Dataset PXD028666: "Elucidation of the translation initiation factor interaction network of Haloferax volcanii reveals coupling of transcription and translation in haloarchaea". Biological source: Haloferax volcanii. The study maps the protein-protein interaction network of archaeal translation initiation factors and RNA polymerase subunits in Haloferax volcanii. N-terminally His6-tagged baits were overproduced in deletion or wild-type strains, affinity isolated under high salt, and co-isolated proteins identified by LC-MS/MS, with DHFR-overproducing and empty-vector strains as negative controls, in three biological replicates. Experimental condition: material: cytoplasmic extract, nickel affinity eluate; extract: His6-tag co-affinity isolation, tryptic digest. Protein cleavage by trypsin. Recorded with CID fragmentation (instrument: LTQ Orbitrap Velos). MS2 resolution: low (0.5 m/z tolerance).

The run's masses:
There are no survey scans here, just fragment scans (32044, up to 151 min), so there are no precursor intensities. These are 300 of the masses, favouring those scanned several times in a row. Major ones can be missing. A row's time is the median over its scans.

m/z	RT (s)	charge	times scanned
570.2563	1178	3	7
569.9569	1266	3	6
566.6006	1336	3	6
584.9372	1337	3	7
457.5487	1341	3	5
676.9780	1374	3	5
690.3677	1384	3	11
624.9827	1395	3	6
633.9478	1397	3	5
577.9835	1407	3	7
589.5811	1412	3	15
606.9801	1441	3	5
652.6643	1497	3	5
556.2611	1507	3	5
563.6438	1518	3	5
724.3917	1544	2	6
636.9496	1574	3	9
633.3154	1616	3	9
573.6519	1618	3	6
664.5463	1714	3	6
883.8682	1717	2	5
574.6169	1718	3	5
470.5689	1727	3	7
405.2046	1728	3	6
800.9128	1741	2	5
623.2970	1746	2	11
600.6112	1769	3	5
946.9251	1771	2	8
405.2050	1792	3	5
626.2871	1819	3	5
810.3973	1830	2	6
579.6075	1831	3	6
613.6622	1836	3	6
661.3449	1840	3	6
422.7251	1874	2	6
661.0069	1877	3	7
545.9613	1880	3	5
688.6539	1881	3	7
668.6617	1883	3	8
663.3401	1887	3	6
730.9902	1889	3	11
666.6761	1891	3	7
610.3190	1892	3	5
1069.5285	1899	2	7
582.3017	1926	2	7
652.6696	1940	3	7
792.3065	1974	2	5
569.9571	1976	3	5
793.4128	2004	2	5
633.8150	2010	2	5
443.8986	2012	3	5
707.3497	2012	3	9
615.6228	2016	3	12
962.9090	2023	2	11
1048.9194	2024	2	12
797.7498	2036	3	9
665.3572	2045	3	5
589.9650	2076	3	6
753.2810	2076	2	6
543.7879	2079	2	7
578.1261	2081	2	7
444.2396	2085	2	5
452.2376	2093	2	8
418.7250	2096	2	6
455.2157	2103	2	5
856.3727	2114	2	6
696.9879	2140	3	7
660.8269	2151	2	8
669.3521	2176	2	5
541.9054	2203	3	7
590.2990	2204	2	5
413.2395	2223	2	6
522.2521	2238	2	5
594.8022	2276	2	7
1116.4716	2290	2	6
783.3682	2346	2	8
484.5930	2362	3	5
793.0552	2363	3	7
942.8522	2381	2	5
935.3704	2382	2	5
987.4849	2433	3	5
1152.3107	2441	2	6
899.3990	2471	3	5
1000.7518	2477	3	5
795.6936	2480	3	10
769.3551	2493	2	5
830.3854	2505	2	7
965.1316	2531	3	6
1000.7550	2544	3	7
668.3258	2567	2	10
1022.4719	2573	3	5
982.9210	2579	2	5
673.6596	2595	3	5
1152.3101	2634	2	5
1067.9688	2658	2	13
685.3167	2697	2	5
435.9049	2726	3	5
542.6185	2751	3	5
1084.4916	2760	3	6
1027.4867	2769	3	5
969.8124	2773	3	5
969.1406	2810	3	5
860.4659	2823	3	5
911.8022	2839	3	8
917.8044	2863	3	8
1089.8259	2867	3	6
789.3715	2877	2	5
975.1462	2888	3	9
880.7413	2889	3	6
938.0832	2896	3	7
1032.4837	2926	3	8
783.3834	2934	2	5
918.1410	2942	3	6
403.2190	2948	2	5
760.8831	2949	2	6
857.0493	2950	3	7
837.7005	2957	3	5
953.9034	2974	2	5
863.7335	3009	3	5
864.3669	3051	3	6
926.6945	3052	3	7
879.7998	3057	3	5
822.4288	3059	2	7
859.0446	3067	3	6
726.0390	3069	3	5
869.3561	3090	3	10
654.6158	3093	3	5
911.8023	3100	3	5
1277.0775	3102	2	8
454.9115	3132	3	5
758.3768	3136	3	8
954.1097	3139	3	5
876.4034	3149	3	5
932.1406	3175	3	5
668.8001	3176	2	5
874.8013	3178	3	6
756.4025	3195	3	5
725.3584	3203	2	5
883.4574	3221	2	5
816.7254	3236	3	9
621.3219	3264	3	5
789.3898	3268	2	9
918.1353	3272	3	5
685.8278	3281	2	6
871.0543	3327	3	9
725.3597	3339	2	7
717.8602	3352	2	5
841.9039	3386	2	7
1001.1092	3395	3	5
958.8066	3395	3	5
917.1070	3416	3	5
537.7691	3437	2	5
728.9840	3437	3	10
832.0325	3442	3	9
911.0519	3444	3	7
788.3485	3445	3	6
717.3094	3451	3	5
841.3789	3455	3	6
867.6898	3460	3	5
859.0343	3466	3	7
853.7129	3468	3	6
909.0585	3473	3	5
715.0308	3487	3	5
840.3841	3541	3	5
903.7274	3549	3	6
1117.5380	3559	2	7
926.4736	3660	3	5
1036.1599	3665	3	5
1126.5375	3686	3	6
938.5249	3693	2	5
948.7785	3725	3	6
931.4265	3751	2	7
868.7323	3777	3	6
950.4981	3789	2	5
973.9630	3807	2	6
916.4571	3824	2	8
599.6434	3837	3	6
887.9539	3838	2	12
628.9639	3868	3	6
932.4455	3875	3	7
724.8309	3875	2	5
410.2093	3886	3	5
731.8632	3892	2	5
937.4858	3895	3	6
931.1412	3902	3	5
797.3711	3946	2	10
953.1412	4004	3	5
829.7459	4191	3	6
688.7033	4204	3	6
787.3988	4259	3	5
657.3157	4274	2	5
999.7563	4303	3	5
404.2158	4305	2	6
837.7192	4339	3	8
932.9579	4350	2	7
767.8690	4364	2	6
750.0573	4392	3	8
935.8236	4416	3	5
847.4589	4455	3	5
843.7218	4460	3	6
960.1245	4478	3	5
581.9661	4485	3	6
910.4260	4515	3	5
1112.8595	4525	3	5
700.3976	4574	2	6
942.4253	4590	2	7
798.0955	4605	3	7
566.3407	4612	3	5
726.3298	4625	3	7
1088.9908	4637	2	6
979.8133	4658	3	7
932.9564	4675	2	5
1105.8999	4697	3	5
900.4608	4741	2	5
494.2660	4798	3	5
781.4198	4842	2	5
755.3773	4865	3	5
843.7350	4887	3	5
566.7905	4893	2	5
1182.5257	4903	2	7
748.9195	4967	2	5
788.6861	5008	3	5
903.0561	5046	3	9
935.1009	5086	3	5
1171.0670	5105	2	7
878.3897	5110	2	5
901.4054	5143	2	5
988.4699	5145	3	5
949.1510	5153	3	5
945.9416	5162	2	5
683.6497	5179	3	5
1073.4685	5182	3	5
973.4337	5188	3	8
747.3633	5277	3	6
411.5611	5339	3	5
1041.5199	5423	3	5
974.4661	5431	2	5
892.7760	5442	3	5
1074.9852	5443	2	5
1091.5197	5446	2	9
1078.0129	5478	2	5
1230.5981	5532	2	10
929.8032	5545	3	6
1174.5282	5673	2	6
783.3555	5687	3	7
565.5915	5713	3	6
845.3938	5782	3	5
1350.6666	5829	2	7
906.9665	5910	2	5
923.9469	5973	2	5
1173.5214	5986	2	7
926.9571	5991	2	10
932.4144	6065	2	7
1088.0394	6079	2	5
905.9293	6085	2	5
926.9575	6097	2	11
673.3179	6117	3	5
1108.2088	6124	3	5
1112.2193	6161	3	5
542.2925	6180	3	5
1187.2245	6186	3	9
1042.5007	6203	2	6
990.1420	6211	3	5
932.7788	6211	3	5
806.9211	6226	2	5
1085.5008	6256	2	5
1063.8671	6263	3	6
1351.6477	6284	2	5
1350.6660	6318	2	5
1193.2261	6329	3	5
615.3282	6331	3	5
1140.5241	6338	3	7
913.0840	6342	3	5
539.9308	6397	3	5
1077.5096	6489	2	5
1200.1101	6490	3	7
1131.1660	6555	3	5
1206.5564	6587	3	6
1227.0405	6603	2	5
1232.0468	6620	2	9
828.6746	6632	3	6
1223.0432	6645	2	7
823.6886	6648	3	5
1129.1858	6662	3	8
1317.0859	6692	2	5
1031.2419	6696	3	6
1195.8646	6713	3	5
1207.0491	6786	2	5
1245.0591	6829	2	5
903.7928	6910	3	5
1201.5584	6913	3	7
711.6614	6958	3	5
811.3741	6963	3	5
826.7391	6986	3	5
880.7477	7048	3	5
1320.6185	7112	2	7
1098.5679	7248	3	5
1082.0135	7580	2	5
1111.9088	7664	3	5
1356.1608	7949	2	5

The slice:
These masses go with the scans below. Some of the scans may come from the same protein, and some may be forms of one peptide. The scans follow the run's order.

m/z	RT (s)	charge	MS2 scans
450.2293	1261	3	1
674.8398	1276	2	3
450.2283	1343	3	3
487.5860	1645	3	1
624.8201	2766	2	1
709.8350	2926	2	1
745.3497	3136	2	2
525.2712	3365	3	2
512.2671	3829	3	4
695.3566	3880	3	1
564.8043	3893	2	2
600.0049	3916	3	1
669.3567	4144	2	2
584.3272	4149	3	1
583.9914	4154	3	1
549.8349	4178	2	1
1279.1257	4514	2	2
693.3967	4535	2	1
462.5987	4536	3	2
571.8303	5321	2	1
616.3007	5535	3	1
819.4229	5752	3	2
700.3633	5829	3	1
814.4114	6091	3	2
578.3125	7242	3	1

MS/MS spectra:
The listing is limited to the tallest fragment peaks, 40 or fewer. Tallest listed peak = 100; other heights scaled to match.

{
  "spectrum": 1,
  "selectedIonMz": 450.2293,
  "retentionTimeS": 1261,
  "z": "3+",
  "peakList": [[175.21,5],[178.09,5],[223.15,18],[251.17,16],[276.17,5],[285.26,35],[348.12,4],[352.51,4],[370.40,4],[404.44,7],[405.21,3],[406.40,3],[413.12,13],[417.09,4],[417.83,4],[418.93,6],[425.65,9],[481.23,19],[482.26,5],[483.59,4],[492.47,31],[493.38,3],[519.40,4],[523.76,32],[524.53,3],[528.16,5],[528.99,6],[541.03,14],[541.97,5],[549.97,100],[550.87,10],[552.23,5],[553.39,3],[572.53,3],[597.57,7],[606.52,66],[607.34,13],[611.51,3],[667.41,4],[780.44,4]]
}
Proposed peptide: HIDDAIDRHTR
Confidence: confident
Source protein: DUF8103 domain-containing protein (JK351_12105, A0A8T5CES9)
Interpreted peaks:
549.97 y9 2+
606.52 y10 2+
285.26 y4 2+
492.47 y8 2+
481.23 b4
223.15 a2
251.17 b2
541.03 y9-H2O 2+
413.12 y3
425.65 y7-H2O 2+
276.17 y2
175.21 y1
482.26 b4 M+1
552.23 b5

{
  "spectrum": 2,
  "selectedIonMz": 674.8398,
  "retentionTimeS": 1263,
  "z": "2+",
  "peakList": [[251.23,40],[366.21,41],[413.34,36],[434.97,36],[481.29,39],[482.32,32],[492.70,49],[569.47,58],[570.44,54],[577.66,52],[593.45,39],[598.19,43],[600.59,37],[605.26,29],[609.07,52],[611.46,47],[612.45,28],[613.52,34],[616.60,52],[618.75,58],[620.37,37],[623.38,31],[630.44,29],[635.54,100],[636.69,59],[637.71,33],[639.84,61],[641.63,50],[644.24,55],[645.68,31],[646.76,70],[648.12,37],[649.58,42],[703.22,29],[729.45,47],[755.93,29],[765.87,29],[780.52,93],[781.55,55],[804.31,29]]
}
Same neutral mass as scan 1, at another charge and at about the same time. Shared peaks include scan 1's b2, b4 and y3.
Proposed peptide: HIDDAIDRHTR
Confidence: fairly confident
Source protein: DUF8103 domain-containing protein (JK351_12105, A0A8T5CES9)
Interpreted peaks:
780.52 b7
569.47 y4
781.55 b7 M+1
366.21 b3
251.23 b2
481.29 b4
413.34 y3
434.97 y7 2+

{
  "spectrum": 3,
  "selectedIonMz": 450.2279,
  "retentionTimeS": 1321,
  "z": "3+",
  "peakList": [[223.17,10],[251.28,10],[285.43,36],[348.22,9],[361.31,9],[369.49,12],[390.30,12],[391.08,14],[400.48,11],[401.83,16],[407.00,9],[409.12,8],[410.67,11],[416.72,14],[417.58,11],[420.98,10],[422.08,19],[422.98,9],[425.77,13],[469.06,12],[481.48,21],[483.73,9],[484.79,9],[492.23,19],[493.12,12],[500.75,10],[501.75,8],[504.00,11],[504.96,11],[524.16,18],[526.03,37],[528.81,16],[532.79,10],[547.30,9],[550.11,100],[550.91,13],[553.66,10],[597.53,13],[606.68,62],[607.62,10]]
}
The same precursor as scan 1. The peaks in common include that scan's b2, y4 2+, y8 2+, y9 2+ and y10 2+.
Proposed peptide: HIDDAIDRHTR
Confidence: fairly confident
Source protein: DUF8103 domain-containing protein (JK351_12105, A0A8T5CES9)
Interpreted peaks:
550.11 y9 2+
606.68 y10 2+
285.43 y4 2+
492.23 y8 2+
469.06 b8 2+
251.28 b2

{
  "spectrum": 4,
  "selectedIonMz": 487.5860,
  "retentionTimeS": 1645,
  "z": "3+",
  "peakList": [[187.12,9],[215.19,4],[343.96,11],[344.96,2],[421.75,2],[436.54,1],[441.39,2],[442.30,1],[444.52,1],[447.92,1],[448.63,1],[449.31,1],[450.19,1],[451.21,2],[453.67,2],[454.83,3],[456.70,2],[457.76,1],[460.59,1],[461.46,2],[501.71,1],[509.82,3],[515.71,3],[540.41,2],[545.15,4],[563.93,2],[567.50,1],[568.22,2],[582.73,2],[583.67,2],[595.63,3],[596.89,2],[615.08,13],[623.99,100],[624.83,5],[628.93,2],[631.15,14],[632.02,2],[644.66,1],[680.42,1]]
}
Proposed peptide: TLGTSGQLEGDRAR
Confidence: fairly confident
Source protein: Translation initiation factor IF-2 subunit beta (JK351_08195, A0A8T5CAQ3)
Interpreted peaks:
623.99 y12 2+
615.08 y12-H2O 2+
187.12 a2 or b4 2+
545.15 y10 2+
215.19 b2
595.63 y11 2+

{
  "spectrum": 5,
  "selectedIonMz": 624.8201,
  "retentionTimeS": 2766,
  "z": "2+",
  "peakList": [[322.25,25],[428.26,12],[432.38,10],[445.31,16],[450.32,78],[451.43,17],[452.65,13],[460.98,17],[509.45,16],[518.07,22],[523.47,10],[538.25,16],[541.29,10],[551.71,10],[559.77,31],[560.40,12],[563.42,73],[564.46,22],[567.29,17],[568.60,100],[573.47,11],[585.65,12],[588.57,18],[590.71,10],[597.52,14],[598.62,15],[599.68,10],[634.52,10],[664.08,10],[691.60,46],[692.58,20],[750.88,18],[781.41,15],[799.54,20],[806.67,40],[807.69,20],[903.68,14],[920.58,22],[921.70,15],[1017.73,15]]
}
Proposed peptide: [Acetyl]-ATNNDKIQFR
Confidence: confident
Source protein: Uncharacterized protein (JK351_18765, A0A8T5CJV5)
Interpreted peaks:
568.60 y9 2+
450.32 y3
563.42 y4
691.60 y5
806.67 y6
322.25 y2
518.07 y8 2+
564.46 y4 M+1
920.58 y7
799.54 b7
807.69 y6 M+1
692.58 y5 M+1
451.43 y3 M+1
460.98 y7 2+
921.70 y7 M+1
781.41 b7-H2O
432.38 y3-H2O
541.29 b5-NH3

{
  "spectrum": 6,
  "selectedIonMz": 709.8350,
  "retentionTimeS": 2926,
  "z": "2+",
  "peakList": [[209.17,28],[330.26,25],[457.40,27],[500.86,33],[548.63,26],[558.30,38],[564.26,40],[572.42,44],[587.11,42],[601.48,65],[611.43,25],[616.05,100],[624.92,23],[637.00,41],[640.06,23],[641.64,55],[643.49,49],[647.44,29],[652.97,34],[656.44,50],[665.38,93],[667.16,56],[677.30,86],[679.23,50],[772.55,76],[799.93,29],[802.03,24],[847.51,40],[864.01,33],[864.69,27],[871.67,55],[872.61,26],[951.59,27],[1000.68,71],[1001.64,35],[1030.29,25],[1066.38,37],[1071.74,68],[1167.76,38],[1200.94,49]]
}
Proposed peptide: NKITDAEVEAEEA
Confidence: confident
Source protein: Small ribosomal subunit protein eS24 (rps24e, A0A558GF31)
Interpreted peaks:
772.55 b7
1000.68 b9
1071.74 b10
871.67 b8
643.49 b6
572.42 b5
847.51 y8
1001.64 b9 M+1
652.97 y12 2+
500.86 b9 2+
647.44 y6
457.40 b4
872.61 b8 M+1
330.26 y3-H2O

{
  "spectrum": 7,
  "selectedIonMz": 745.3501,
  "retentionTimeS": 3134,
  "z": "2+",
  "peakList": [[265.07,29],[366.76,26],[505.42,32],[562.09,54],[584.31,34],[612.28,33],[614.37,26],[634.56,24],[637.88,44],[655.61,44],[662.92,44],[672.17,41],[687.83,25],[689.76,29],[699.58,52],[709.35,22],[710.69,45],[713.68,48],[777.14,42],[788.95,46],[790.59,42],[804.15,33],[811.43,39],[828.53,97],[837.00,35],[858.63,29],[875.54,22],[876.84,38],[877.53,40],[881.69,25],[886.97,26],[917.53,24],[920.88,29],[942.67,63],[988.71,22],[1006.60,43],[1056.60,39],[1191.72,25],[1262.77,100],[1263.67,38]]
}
Proposed peptide: VQAWQSKLDGGDGE
Confidence: confident
Source protein: DNA mismatch repair protein MutS (mutS, A0A8T5CHU7)
Interpreted peaks:
1262.77 y12
828.53 b7
790.59 y8
672.17 b13 2+
877.53 y9
1056.60 b9
1263.67 y12 M+1
1191.72 y11
634.56 b12-H2O 2+

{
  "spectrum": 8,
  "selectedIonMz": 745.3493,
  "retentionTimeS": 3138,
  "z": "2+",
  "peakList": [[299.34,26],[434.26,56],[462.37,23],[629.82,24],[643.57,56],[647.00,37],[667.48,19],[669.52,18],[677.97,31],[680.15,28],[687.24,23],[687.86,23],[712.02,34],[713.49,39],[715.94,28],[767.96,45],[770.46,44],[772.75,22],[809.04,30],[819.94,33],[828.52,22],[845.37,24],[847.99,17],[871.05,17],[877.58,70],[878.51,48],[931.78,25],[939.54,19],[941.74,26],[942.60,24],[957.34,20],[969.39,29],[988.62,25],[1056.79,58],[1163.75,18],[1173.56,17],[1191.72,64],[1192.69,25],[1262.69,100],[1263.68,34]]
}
The same precursor as scan 7 and at about the same time. Recurring here: scan 7's b7, b9, y9, y11 and y12.
Proposed peptide: VQAWQSKLDGGDGE
Confidence: confident
Source protein: DNA mismatch repair protein MutS (mutS, A0A8T5CHU7)
Interpreted peaks:
1262.69 y12
877.58 y9
1191.72 y11
1056.79 b9
434.26 y5
643.57 b12 2+
878.51 y9 M+1
1263.68 y12 M+1
941.74 b8
299.34 b3
988.62 y10-NH3
1192.69 y11 M+1
828.52 b7

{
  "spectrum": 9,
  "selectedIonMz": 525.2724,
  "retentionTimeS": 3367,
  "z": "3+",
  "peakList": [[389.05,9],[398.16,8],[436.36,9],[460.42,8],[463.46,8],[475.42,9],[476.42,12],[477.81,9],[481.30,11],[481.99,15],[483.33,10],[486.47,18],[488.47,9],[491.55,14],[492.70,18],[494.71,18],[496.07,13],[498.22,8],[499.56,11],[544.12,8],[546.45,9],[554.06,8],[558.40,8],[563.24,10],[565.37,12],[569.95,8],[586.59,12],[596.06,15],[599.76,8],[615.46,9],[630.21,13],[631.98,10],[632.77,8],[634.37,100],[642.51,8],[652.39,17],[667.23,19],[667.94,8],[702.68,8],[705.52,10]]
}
Proposed peptide: MITHALLAASDSTSR
Confidence: fairly confident
Source protein: DUF8103 domain-containing protein (JK351_12105, A0A8T5CES9)
Interpreted peaks:
634.37 y6-H2O
652.39 y6
565.37 y5
483.33 b4
546.45 y11 2+
398.16 y8 2+

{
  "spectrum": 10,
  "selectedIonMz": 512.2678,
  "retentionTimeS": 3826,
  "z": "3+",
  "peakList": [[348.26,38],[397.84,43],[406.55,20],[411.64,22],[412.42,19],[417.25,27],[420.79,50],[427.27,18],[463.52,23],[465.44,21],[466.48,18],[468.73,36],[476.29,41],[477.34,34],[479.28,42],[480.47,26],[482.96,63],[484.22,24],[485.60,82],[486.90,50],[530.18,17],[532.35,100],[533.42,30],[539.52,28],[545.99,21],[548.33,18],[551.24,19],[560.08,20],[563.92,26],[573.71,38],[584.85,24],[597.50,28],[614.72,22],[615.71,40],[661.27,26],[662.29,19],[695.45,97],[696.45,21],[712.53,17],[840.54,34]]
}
Proposed peptide: VREVLDGAYDLER
Confidence: confident
Source protein: DNA mismatch repair protein MutS (mutS, A0A8T5CHU7)
Interpreted peaks:
532.35 y4
695.45 y5
420.79 b8 2+
479.28 y12 3+
840.54 b8
533.42 y4 M+1
597.50 b5
417.25 y3
484.22 b4
696.45 y5 M+1
560.08 b10 2+
712.53 b6

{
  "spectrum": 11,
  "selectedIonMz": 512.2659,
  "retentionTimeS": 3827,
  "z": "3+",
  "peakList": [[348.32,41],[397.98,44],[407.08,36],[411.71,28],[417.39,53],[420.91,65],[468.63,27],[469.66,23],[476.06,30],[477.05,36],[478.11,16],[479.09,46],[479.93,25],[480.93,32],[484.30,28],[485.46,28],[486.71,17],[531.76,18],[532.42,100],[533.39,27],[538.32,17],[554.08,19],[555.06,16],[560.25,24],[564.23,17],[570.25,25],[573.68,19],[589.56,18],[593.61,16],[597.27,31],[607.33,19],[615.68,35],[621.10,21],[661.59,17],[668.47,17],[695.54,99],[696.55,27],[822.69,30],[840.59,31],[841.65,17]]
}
The same precursor as scan 10 and at about the same time. Shared peaks include scan 10's b4, b8, b8 2+, b10 2+, y3, y4 and y5.
Proposed peptide: VREVLDGAYDLER
Confidence: confident
Source protein: DNA mismatch repair protein MutS (mutS, A0A8T5CHU7)
Interpreted peaks:
532.42 y4
695.54 y5
420.91 b8 2+
417.39 y3
840.59 b8
484.30 b4
533.39 y4 M+1
696.55 y5 M+1
560.25 b10 2+
841.65 b8 M+1

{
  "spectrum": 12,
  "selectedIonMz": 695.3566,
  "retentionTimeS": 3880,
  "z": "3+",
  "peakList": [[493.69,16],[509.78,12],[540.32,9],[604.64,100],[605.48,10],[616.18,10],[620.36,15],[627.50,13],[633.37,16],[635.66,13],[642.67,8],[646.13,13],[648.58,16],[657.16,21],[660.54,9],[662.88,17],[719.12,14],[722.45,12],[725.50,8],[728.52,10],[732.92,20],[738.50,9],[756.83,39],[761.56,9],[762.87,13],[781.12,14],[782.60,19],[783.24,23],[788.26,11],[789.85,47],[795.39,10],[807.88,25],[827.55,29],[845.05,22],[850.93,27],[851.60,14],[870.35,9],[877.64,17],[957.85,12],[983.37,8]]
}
Proposed peptide: VANVHVAADERDGDVTFLR
Confidence: fairly confident
Source protein: DNA mismatch repair protein MutS (mutS, A0A8T5CHU7)
Interpreted peaks:
604.64 y10 2+
782.60 y14 2+
877.64 b9
635.66 y5
957.85 y17 2+
725.50 b14 2+

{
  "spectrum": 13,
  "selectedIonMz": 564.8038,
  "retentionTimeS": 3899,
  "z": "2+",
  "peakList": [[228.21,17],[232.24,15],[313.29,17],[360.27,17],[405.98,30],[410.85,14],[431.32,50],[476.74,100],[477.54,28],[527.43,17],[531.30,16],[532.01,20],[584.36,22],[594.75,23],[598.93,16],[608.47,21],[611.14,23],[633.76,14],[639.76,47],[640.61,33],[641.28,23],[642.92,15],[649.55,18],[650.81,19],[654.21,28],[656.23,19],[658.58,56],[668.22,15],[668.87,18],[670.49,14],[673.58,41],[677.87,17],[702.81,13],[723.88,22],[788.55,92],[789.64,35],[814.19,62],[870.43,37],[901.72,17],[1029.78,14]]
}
Proposed peptide: VGALDELAQGR
Confidence: confident
Source protein: DNA mismatch repair protein MutS (mutS, A0A8T5CHU7)
Interpreted peaks:
788.55 y7
431.32 y4
673.58 y6
789.64 y7 M+1
228.21 b3
901.72 y8
527.43 y5-NH3
313.29 a4
360.27 y3
232.24 y2
1029.78 y10
670.49 a7

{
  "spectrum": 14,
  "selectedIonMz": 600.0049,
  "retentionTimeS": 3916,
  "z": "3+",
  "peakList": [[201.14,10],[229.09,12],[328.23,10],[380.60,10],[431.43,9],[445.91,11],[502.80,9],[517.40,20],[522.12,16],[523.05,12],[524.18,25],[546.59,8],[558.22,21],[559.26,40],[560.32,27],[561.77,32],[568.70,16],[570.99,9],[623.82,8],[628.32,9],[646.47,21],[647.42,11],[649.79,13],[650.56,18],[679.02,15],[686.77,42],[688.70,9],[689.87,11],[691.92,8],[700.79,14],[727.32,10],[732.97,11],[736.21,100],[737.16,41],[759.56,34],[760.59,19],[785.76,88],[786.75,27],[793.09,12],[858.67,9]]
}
Proposed peptide: DLVVVRPEMTVKNAAR
Confidence: confident
Source protein: CBS domain-containing protein (FQA18_03310, A0A558GE49)
Interpreted peaks:
736.21 y13 2+
785.76 y14 2+
686.77 y12 2+
559.26 y5
759.56 y7
561.77 y15 3+ or b10-H2O 2+
524.18 y14 3+
760.59 y7 M+1
229.09 b2
445.91 y8 2+ or b8-H2O 2+
201.14 a2
328.23 b3
431.43 y4
570.99 b10 2+

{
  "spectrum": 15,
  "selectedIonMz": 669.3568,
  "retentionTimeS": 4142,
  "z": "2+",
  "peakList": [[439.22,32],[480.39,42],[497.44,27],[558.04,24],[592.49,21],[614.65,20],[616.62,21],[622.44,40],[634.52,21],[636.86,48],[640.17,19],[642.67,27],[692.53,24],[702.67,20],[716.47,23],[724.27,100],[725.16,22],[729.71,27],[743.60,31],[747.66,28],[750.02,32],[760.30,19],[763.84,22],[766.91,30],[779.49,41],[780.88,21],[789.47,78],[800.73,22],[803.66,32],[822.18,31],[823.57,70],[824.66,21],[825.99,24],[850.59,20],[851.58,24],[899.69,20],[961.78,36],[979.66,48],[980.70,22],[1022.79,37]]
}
Proposed peptide: SATVGVVDGIYTR
Confidence: fairly confident
Source protein: DNA mismatch repair protein MutS (mutS, A0A8T5CHU7)
Interpreted peaks:
724.27 y6
823.57 y7
979.66 y9
439.22 y3
497.44 b6-H2O
725.16 y6 M+1
980.70 y9 M+1
592.49 y5-NH3
824.66 y7 M+1
614.65 b7
899.69 b10

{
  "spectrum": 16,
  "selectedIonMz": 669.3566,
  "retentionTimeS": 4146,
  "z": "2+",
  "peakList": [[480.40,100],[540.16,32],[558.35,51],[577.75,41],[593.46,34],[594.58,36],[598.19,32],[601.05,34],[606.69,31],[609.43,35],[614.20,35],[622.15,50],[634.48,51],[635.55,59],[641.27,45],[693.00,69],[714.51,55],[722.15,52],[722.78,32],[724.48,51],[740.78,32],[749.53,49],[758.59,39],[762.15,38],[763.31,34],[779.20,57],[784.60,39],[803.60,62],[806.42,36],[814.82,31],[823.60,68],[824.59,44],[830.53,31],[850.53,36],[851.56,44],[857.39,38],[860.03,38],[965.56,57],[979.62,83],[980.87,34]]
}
Same precursor as scan 15 and at about the same time. Recurring here: scan 15's y6, y7 and y9.
Proposed peptide: SATVGVVDGIYTR
Confidence: fairly confident
Source protein: DNA mismatch repair protein MutS (mutS, A0A8T5CHU7)
Interpreted peaks:
979.62 y9
823.60 y7
724.48 y6
824.59 y7 M+1
609.43 y5

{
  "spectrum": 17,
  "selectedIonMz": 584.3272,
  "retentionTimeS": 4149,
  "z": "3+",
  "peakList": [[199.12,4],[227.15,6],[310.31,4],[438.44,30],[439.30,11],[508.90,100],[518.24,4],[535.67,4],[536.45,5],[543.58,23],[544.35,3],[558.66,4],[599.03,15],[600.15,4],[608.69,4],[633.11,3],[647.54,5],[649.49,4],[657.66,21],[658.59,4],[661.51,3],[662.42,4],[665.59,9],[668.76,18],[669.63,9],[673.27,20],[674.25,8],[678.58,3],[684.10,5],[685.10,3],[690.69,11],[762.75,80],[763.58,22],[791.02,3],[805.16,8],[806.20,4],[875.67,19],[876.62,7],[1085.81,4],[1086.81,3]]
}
Proposed peptide: PEPLVEPIPGHPAAVAR selected as M+1
Confidence: tentative
Source protein: Phosphoesterase (GOC85_06645, A0A847TP77), if the peptide is right
Interpreted peaks:
508.90 y15 3+
762.75 y15 2+
438.44 y9 2+ or b8 2+
543.58 y11 2+
657.66 y13 2+
875.67 y9 or b8
599.03 y12-H2O 2+
665.59 b6
227.15 b2
647.54 b6-H2O
536.45 b5
199.12 a2
1085.81 y11

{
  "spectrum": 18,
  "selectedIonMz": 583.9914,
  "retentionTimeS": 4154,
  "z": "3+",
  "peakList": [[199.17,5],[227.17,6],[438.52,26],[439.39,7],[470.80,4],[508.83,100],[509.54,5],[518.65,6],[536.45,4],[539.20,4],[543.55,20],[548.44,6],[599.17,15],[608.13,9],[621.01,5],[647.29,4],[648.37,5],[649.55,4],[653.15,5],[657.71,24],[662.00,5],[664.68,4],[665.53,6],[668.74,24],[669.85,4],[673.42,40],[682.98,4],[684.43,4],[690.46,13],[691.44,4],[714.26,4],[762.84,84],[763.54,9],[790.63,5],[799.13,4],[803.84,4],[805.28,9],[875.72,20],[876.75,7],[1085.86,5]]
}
Proposed peptide: PEPLVEPIPGHPAAVAR
Confidence: fairly confident
Source protein: Phosphoesterase (GOC85_06645, A0A847TP77)
Interpreted peaks:
508.83 y15 3+
762.84 y15 2+
438.52 y9 2+ or b8 2+
657.71 y13 2+
543.55 y11 2+
875.72 y9 or b8
599.17 y12-H2O 2+
608.13 y12 2+
665.53 b6
227.17 b2
1085.86 y11
536.45 b5
714.26 y14 2+

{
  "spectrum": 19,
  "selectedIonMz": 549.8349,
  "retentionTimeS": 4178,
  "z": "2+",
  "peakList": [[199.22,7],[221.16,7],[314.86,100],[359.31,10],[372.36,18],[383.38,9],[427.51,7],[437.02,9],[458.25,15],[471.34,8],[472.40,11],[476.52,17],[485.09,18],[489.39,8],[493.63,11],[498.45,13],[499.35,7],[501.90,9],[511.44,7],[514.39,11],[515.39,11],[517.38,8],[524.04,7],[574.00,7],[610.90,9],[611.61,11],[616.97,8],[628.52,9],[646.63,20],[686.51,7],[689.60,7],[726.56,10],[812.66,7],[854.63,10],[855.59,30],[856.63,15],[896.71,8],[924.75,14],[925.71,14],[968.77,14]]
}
Proposed peptide: ILEDLRLAR
Confidence: confident
Source protein: DUF8103 domain-containing protein (JK351_12105, A0A8T5CES9)
Interpreted peaks:
314.86 y5 2+
855.59 y7-NH3
372.36 y6 2+
856.63 y7-NH3 M+1
924.75 b8
498.45 y4-NH3
493.63 y8 2+
359.31 y3
854.63 y7-H2O
726.56 y6-NH3
437.02 y7 2+
628.52 y5
471.34 b4
199.22 a2
427.51 b7 2+

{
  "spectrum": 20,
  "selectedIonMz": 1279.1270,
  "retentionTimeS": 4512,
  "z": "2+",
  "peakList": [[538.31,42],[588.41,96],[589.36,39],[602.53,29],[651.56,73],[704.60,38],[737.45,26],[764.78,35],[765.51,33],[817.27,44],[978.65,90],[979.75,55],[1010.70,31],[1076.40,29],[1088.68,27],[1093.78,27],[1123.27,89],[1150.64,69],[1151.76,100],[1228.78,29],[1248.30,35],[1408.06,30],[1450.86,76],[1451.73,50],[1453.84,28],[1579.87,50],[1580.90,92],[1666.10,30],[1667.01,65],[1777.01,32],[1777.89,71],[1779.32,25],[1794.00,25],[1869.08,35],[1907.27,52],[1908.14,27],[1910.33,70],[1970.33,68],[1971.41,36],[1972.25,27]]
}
Proposed peptide: ALESHLLQSQYHGDAGFDAAVTAR
Confidence: fairly confident
Source protein: DUF8103 domain-containing protein (JK351_12105, A0A8T5CES9)
Interpreted peaks:
588.41 y6
978.65 y10
1450.86 y14
651.56 b6
1150.64 y12
1907.27 y18
1451.73 y14 M+1
1579.87 b14
538.31 b5
589.36 y6 M+1
704.60 b12 2+
764.78 b7
1010.70 y19 2+
1666.10 y16
1408.06 b12
1093.78 y11
1908.14 y18 M+1
1794.00 y17

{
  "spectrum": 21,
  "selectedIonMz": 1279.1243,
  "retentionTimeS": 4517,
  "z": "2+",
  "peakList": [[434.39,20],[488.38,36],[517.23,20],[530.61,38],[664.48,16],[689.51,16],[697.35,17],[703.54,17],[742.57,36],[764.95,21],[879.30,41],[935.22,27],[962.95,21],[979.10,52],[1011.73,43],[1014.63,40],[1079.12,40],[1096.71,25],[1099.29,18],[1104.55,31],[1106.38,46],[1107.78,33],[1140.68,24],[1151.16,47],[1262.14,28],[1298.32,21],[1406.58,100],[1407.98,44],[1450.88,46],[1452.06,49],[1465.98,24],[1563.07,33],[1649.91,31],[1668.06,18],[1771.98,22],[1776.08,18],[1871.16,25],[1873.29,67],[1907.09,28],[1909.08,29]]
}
The same precursor as scan 20 and at about the same time. Shared peaks include that scan's b12, y14 and y18.
Proposed peptide: ALESHLLQSQYHGDAGFDAAVTAR
Confidence: fairly confident
Source protein: DUF8103 domain-containing protein (JK351_12105, A0A8T5CES9)
Interpreted peaks:
1452.06 y14 M+1
1450.88 y14
1106.38 b21 2+
1407.98 b12
1079.12 y20 2+
1107.78 b10
1907.09 y18
703.54 y7

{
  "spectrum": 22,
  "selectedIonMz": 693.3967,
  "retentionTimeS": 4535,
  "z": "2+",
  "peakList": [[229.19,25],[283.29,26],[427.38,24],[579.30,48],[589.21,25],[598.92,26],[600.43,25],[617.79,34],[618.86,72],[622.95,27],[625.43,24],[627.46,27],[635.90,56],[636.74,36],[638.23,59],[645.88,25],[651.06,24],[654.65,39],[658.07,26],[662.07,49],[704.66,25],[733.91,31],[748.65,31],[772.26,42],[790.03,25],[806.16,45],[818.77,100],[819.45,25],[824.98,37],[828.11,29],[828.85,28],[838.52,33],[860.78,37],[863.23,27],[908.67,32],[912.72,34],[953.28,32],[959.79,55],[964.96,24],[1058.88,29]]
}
Proposed peptide: DLVVVRPEMTVK
Confidence: confident
Source protein: CBS domain-containing protein (FQA18_03310, A0A558GE49)
Interpreted peaks:
959.79 y8
860.78 y7
908.67 b8
1058.88 y9
229.19 b2
704.66 y6
427.38 b4

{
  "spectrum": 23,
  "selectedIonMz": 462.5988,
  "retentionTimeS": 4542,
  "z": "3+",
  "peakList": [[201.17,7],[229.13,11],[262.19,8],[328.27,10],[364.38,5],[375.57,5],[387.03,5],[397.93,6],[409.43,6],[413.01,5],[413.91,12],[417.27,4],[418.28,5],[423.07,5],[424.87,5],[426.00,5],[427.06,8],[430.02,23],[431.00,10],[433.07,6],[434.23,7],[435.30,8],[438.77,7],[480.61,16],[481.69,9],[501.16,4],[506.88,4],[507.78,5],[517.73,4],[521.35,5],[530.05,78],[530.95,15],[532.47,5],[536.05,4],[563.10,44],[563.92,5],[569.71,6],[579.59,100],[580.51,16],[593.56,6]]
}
Against scan 14, this peptide measures about 412.22 Da lighter. Recurring here: scan 14's b2 and b3. Shifted by that mass, divided by the ion's charge: scan 14's y12 2+ to 480.61 (y8 2+ here), y13 2+ to 530.05 (y9 2+ here), y14 2+ to 579.59 (y10 2+ here).
Proposed peptide: DLVVVRPEMTVK
Confidence: fairly confident
Source protein: CBS domain-containing protein (FQA18_03310, A0A558GE49)
Interpreted peaks:
579.59 y10 2+
530.05 y9 2+
480.61 y8 2+
229.13 b2
328.27 b3
201.17 a2

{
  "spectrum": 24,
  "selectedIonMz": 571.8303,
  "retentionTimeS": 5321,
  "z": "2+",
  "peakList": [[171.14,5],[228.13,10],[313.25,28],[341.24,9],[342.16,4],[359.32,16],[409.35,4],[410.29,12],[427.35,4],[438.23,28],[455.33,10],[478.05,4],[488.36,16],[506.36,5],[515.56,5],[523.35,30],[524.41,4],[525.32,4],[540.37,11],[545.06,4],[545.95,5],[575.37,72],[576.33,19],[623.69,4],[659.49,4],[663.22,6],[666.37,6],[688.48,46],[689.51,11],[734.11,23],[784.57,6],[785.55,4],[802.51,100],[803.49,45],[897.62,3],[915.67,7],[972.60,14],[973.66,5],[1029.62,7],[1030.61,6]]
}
Proposed peptide: LGGINISELAR
Confidence: confident
Source protein: Uncharacterized protein (JK351_18765, A0A8T5CJV5)
Interpreted peaks:
802.51 y7
575.37 y5
688.48 y6
803.49 y7 M+1
313.25 a4
438.23 b5-NH3
576.33 y5 M+1
359.32 y3
488.36 y4
972.60 y9
689.51 y6 M+1
540.37 a6
455.33 b5
228.13 b3
341.24 b4
1029.62 y10
915.67 y8
1030.61 y10 M+1
506.36 y10-H2O 2+
973.66 y9 M+1
171.14 b2
515.56 y10 2+
427.35 a5

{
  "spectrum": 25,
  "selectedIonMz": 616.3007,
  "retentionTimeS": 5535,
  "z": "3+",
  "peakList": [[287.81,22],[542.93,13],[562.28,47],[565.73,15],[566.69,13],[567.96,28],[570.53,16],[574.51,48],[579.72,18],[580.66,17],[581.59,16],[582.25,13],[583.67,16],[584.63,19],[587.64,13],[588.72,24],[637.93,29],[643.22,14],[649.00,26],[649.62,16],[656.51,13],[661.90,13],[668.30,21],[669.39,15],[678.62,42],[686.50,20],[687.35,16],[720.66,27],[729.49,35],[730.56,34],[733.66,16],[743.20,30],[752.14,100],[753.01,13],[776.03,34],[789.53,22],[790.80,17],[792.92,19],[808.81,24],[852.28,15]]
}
Proposed peptide: SGSLFDTIDHTVTSPGGR
Confidence: fairly confident
Source protein: DNA mismatch repair protein MutS (mutS, A0A8T5CHU7)
Interpreted peaks:
752.14 y14 2+
574.51 y6
678.62 y13 2+
808.81 y15 2+ or b16 2+
287.81 y6 2+
570.53 y11 2+
852.28 y16 2+
587.64 b11 2+ or y17 3+

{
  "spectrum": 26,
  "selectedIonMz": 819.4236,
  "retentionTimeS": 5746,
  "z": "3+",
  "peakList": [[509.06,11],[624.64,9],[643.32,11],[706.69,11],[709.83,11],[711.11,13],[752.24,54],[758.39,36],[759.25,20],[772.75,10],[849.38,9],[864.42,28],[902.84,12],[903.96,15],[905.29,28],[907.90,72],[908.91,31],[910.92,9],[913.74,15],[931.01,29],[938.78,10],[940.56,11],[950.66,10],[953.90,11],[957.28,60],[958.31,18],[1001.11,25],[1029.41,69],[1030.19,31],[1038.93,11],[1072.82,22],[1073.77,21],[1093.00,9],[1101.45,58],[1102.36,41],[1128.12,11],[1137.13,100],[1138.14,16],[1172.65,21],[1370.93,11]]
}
Proposed peptide: LAAGSGSVSLEDTTVKYLSETTAR
Confidence: fairly confident
Source protein: Flagellin A1 (flgA1, D4GWY0)
Interpreted peaks:
907.90 y16 2+
1029.41 y19 2+
957.28 y17 2+
1101.45 y21 2+
758.39 y22 3+
864.42 y15 2+
1072.82 y20 2+
940.56 y8 or b19 2+
643.32 b8

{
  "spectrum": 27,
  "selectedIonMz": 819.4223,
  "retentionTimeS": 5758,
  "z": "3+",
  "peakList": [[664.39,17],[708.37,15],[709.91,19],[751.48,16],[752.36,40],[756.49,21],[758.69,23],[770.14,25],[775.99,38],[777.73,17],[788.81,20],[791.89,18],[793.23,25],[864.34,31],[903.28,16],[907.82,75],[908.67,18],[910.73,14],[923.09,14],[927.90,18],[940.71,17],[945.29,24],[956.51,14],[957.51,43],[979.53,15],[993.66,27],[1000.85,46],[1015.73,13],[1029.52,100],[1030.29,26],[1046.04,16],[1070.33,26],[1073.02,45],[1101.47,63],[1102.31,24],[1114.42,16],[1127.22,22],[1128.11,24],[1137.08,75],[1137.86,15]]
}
The same precursor as scan 26 and at about the same time. Shared peaks include that scan's y15 2+, y16 2+, y20 2+ and y21 2+.
Proposed peptide: LAAGSGSVSLEDTTVKYLSETTAR
Confidence: fairly confident
Source protein: Flagellin A1 (flgA1, D4GWY0)
Interpreted peaks:
907.82 y16 2+
1101.47 y21 2+
1000.85 y18 2+
1073.02 y20 2+
864.34 y15 2+
940.71 b19 2+ or y8
664.39 y6

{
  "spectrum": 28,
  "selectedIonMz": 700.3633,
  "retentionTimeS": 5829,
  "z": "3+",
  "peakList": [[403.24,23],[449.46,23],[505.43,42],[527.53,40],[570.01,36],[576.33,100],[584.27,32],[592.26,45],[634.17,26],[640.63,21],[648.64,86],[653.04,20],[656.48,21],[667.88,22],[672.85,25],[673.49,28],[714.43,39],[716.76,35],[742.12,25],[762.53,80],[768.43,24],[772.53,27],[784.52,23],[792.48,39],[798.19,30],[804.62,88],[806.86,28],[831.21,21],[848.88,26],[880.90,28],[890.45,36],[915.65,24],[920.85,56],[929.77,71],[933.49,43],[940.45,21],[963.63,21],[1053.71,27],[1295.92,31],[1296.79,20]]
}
Proposed peptide: LQVYHPSDLLELDATTQR
Confidence: fairly confident
Source protein: DNA mismatch repair protein MutS (mutS, A0A8T5CHU7)
Interpreted peaks:
576.33 y5
804.62 y7
648.64 b11 2+
762.53 b13 2+
929.77 y16 2+
933.49 y8
505.43 y4
527.53 b9 2+
584.27 b10 2+
1295.92 b11
798.19 b14 2+
673.49 y6-H2O
1053.71 b9
848.88 b15 2+
915.65 y8-H2O
940.45 b8
1296.79 b11 M+1

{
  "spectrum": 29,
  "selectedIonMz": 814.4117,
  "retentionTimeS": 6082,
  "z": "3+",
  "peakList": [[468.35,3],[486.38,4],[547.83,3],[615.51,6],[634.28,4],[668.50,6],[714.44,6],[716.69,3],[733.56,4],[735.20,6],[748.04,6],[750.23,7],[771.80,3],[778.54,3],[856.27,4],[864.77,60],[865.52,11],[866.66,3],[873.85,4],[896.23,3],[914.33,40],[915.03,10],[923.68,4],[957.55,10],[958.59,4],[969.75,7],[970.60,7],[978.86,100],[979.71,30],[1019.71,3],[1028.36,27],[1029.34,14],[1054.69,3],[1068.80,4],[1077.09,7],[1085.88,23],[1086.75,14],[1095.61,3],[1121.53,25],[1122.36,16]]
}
Proposed peptide: SLADVEVNDYLQHPLIEKTEQ
Confidence: confident
Source protein: CBS domain-containing protein (FQA18_03310, A0A558GE49)
Interpreted peaks:
978.86 y16 2+
864.77 y14 2+
914.33 y15 2+
1028.36 y17 2+
1121.53 y19 2+
1085.88 y18 2+
957.55 y8
750.23 y12 2+
668.50 y11 2+
714.44 b7
615.51 b6
486.38 b5
634.28 y5
958.59 y8 M+1
468.35 b5-H2O

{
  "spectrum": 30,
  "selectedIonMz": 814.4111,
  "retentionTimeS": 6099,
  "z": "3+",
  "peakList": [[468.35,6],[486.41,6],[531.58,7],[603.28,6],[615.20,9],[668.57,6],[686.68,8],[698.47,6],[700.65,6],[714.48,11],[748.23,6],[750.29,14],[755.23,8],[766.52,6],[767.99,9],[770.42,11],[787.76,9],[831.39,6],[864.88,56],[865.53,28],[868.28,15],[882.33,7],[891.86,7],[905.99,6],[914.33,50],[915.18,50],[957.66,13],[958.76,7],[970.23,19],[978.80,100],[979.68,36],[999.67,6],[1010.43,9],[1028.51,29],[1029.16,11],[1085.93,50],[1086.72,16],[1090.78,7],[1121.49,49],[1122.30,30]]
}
Same precursor as scan 29 and at about the same time. Shared peaks include that scan's y11 2+, y12 2+, y14 2+, y15 2+, y16 2+, y17 2+, y18 2+ and y19 2+.
Proposed peptide: SLADVEVNDYLQHPLIEKTEQ
Confidence: fairly confident
Source protein: CBS domain-containing protein (FQA18_03310, A0A558GE49)
Interpreted peaks:
978.80 y16 2+
864.88 y14 2+
1085.93 y18 2+
914.33 y15 2+
1121.49 y19 2+
1028.51 y17 2+
750.29 y12 2+
957.66 y8
714.48 b7
615.20 b6
958.76 y8 M+1
468.35 b5-H2O
486.41 b5
668.57 y11 2+

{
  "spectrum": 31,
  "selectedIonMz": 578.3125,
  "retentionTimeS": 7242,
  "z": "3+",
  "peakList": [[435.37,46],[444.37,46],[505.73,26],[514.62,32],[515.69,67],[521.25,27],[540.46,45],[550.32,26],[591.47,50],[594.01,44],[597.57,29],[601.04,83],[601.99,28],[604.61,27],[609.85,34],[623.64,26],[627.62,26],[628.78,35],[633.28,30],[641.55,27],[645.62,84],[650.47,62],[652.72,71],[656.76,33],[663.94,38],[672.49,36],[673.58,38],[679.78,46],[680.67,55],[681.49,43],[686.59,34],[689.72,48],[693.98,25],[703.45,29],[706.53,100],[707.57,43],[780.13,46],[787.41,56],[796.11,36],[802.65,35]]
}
Proposed peptide: AAGGVLAYVEETGAGVLR
Confidence: confident
Source protein: DNA mismatch repair protein MutS (mutS, A0A8T5CHU7)
Interpreted peaks:
645.62 b14 2+
689.72 y13 2+
444.37 y4
780.13 b17 2+
540.46 b7
673.58 y7
796.11 y16 2+
802.65 y8 or b9
633.28 y12 2+
597.57 y11 2+
703.45 b8

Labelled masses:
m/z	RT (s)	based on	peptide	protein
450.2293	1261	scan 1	HIDDAIDRHTR	DUF8103 domain-containing protein (A0A8T5CES9)
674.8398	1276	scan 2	HIDDAIDRHTR	DUF8103 domain-containing protein (A0A8T5CES9)
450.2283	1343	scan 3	HIDDAIDRHTR	DUF8103 domain-containing protein (A0A8T5CES9)
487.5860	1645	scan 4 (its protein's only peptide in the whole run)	TLGTSGQLEGDRAR	Translation initiation factor IF-2 subunit beta (A0A8T5CAQ3) (rests on one peptide)
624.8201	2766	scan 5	[Acetyl]-ATNNDKIQFR	Uncharacterized protein (A0A8T5CJV5)
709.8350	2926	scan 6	NKITDAEVEAEEA	rps24e
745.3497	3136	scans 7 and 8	VQAWQSKLDGGDGE	mutS
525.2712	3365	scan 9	MITHALLAASDSTSR	DUF8103 domain-containing protein (A0A8T5CES9)
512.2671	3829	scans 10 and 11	VREVLDGAYDLER	mutS
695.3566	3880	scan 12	VANVHVAADERDGDVTFLR	mutS
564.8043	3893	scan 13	VGALDELAQGR	mutS
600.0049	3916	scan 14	DLVVVRPEMTVKNAAR	CBS domain-containing protein (A0A558GE49)
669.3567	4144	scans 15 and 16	SATVGVVDGIYTR	mutS
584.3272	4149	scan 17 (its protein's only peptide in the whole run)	PEPLVEPIPGHPAAVAR selected as M+1 (uncertain)	Phosphoesterase (A0A847TP77), if the peptide is right (rests on one peptide)
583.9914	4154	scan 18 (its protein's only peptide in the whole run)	PEPLVEPIPGHPAAVAR	Phosphoesterase (A0A847TP77) (rests on one peptide)
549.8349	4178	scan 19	ILEDLRLAR	DUF8103 domain-containing protein (A0A8T5CES9)
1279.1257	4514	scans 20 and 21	ALESHLLQSQYHGDAGFDAAVTAR	DUF8103 domain-containing protein (A0A8T5CES9)
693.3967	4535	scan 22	DLVVVRPEMTVK	CBS domain-containing protein (A0A558GE49)
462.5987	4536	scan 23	DLVVVRPEMTVK	CBS domain-containing protein (A0A558GE49)
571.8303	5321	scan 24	LGGINISELAR	Uncharacterized protein (A0A8T5CJV5)
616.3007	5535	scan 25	SGSLFDTIDHTVTSPGGR	mutS
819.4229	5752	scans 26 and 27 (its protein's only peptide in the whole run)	LAAGSGSVSLEDTTVKYLSETTAR	flgA1 (rests on one peptide)
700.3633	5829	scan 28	LQVYHPSDLLELDATTQR	mutS
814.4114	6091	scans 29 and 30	SLADVEVNDYLQHPLIEKTEQ	CBS domain-containing protein (A0A558GE49)
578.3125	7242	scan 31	AAGGVLAYVEETGAGVLR	mutS

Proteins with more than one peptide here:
- Scans 1, 2, 3, 9, 19, 20 and 21: 4 peptides of DUF8103 domain-containing protein (JK351_12105, A0A8T5CES9). These scans cover residues 25-83 of its 89 residues.
- Scans 5 and 24: 2 peptides of Uncharacterized protein (JK351_18765, A0A8T5CJV5). These scans cover residues 2-11 and 27-37 of its 103 residues.
- Scans 7, 8, 10, 11, 12, 13, 15, 16, 25, 28 and 31: 8 peptides of DNA mismatch repair protein MutS (mutS, A0A8T5CHU7). These scans cover residues 227-244, 249-266, 279-296, 332-344, 640-663, 738-756 and 911-924 of its 924 residues.
- Scans 14, 22, 23, 29 and 30: 3 peptides of CBS domain-containing protein (FQA18_03310, A0A558GE49). These scans cover residues 75-90 and 242-262 of its 262 residues.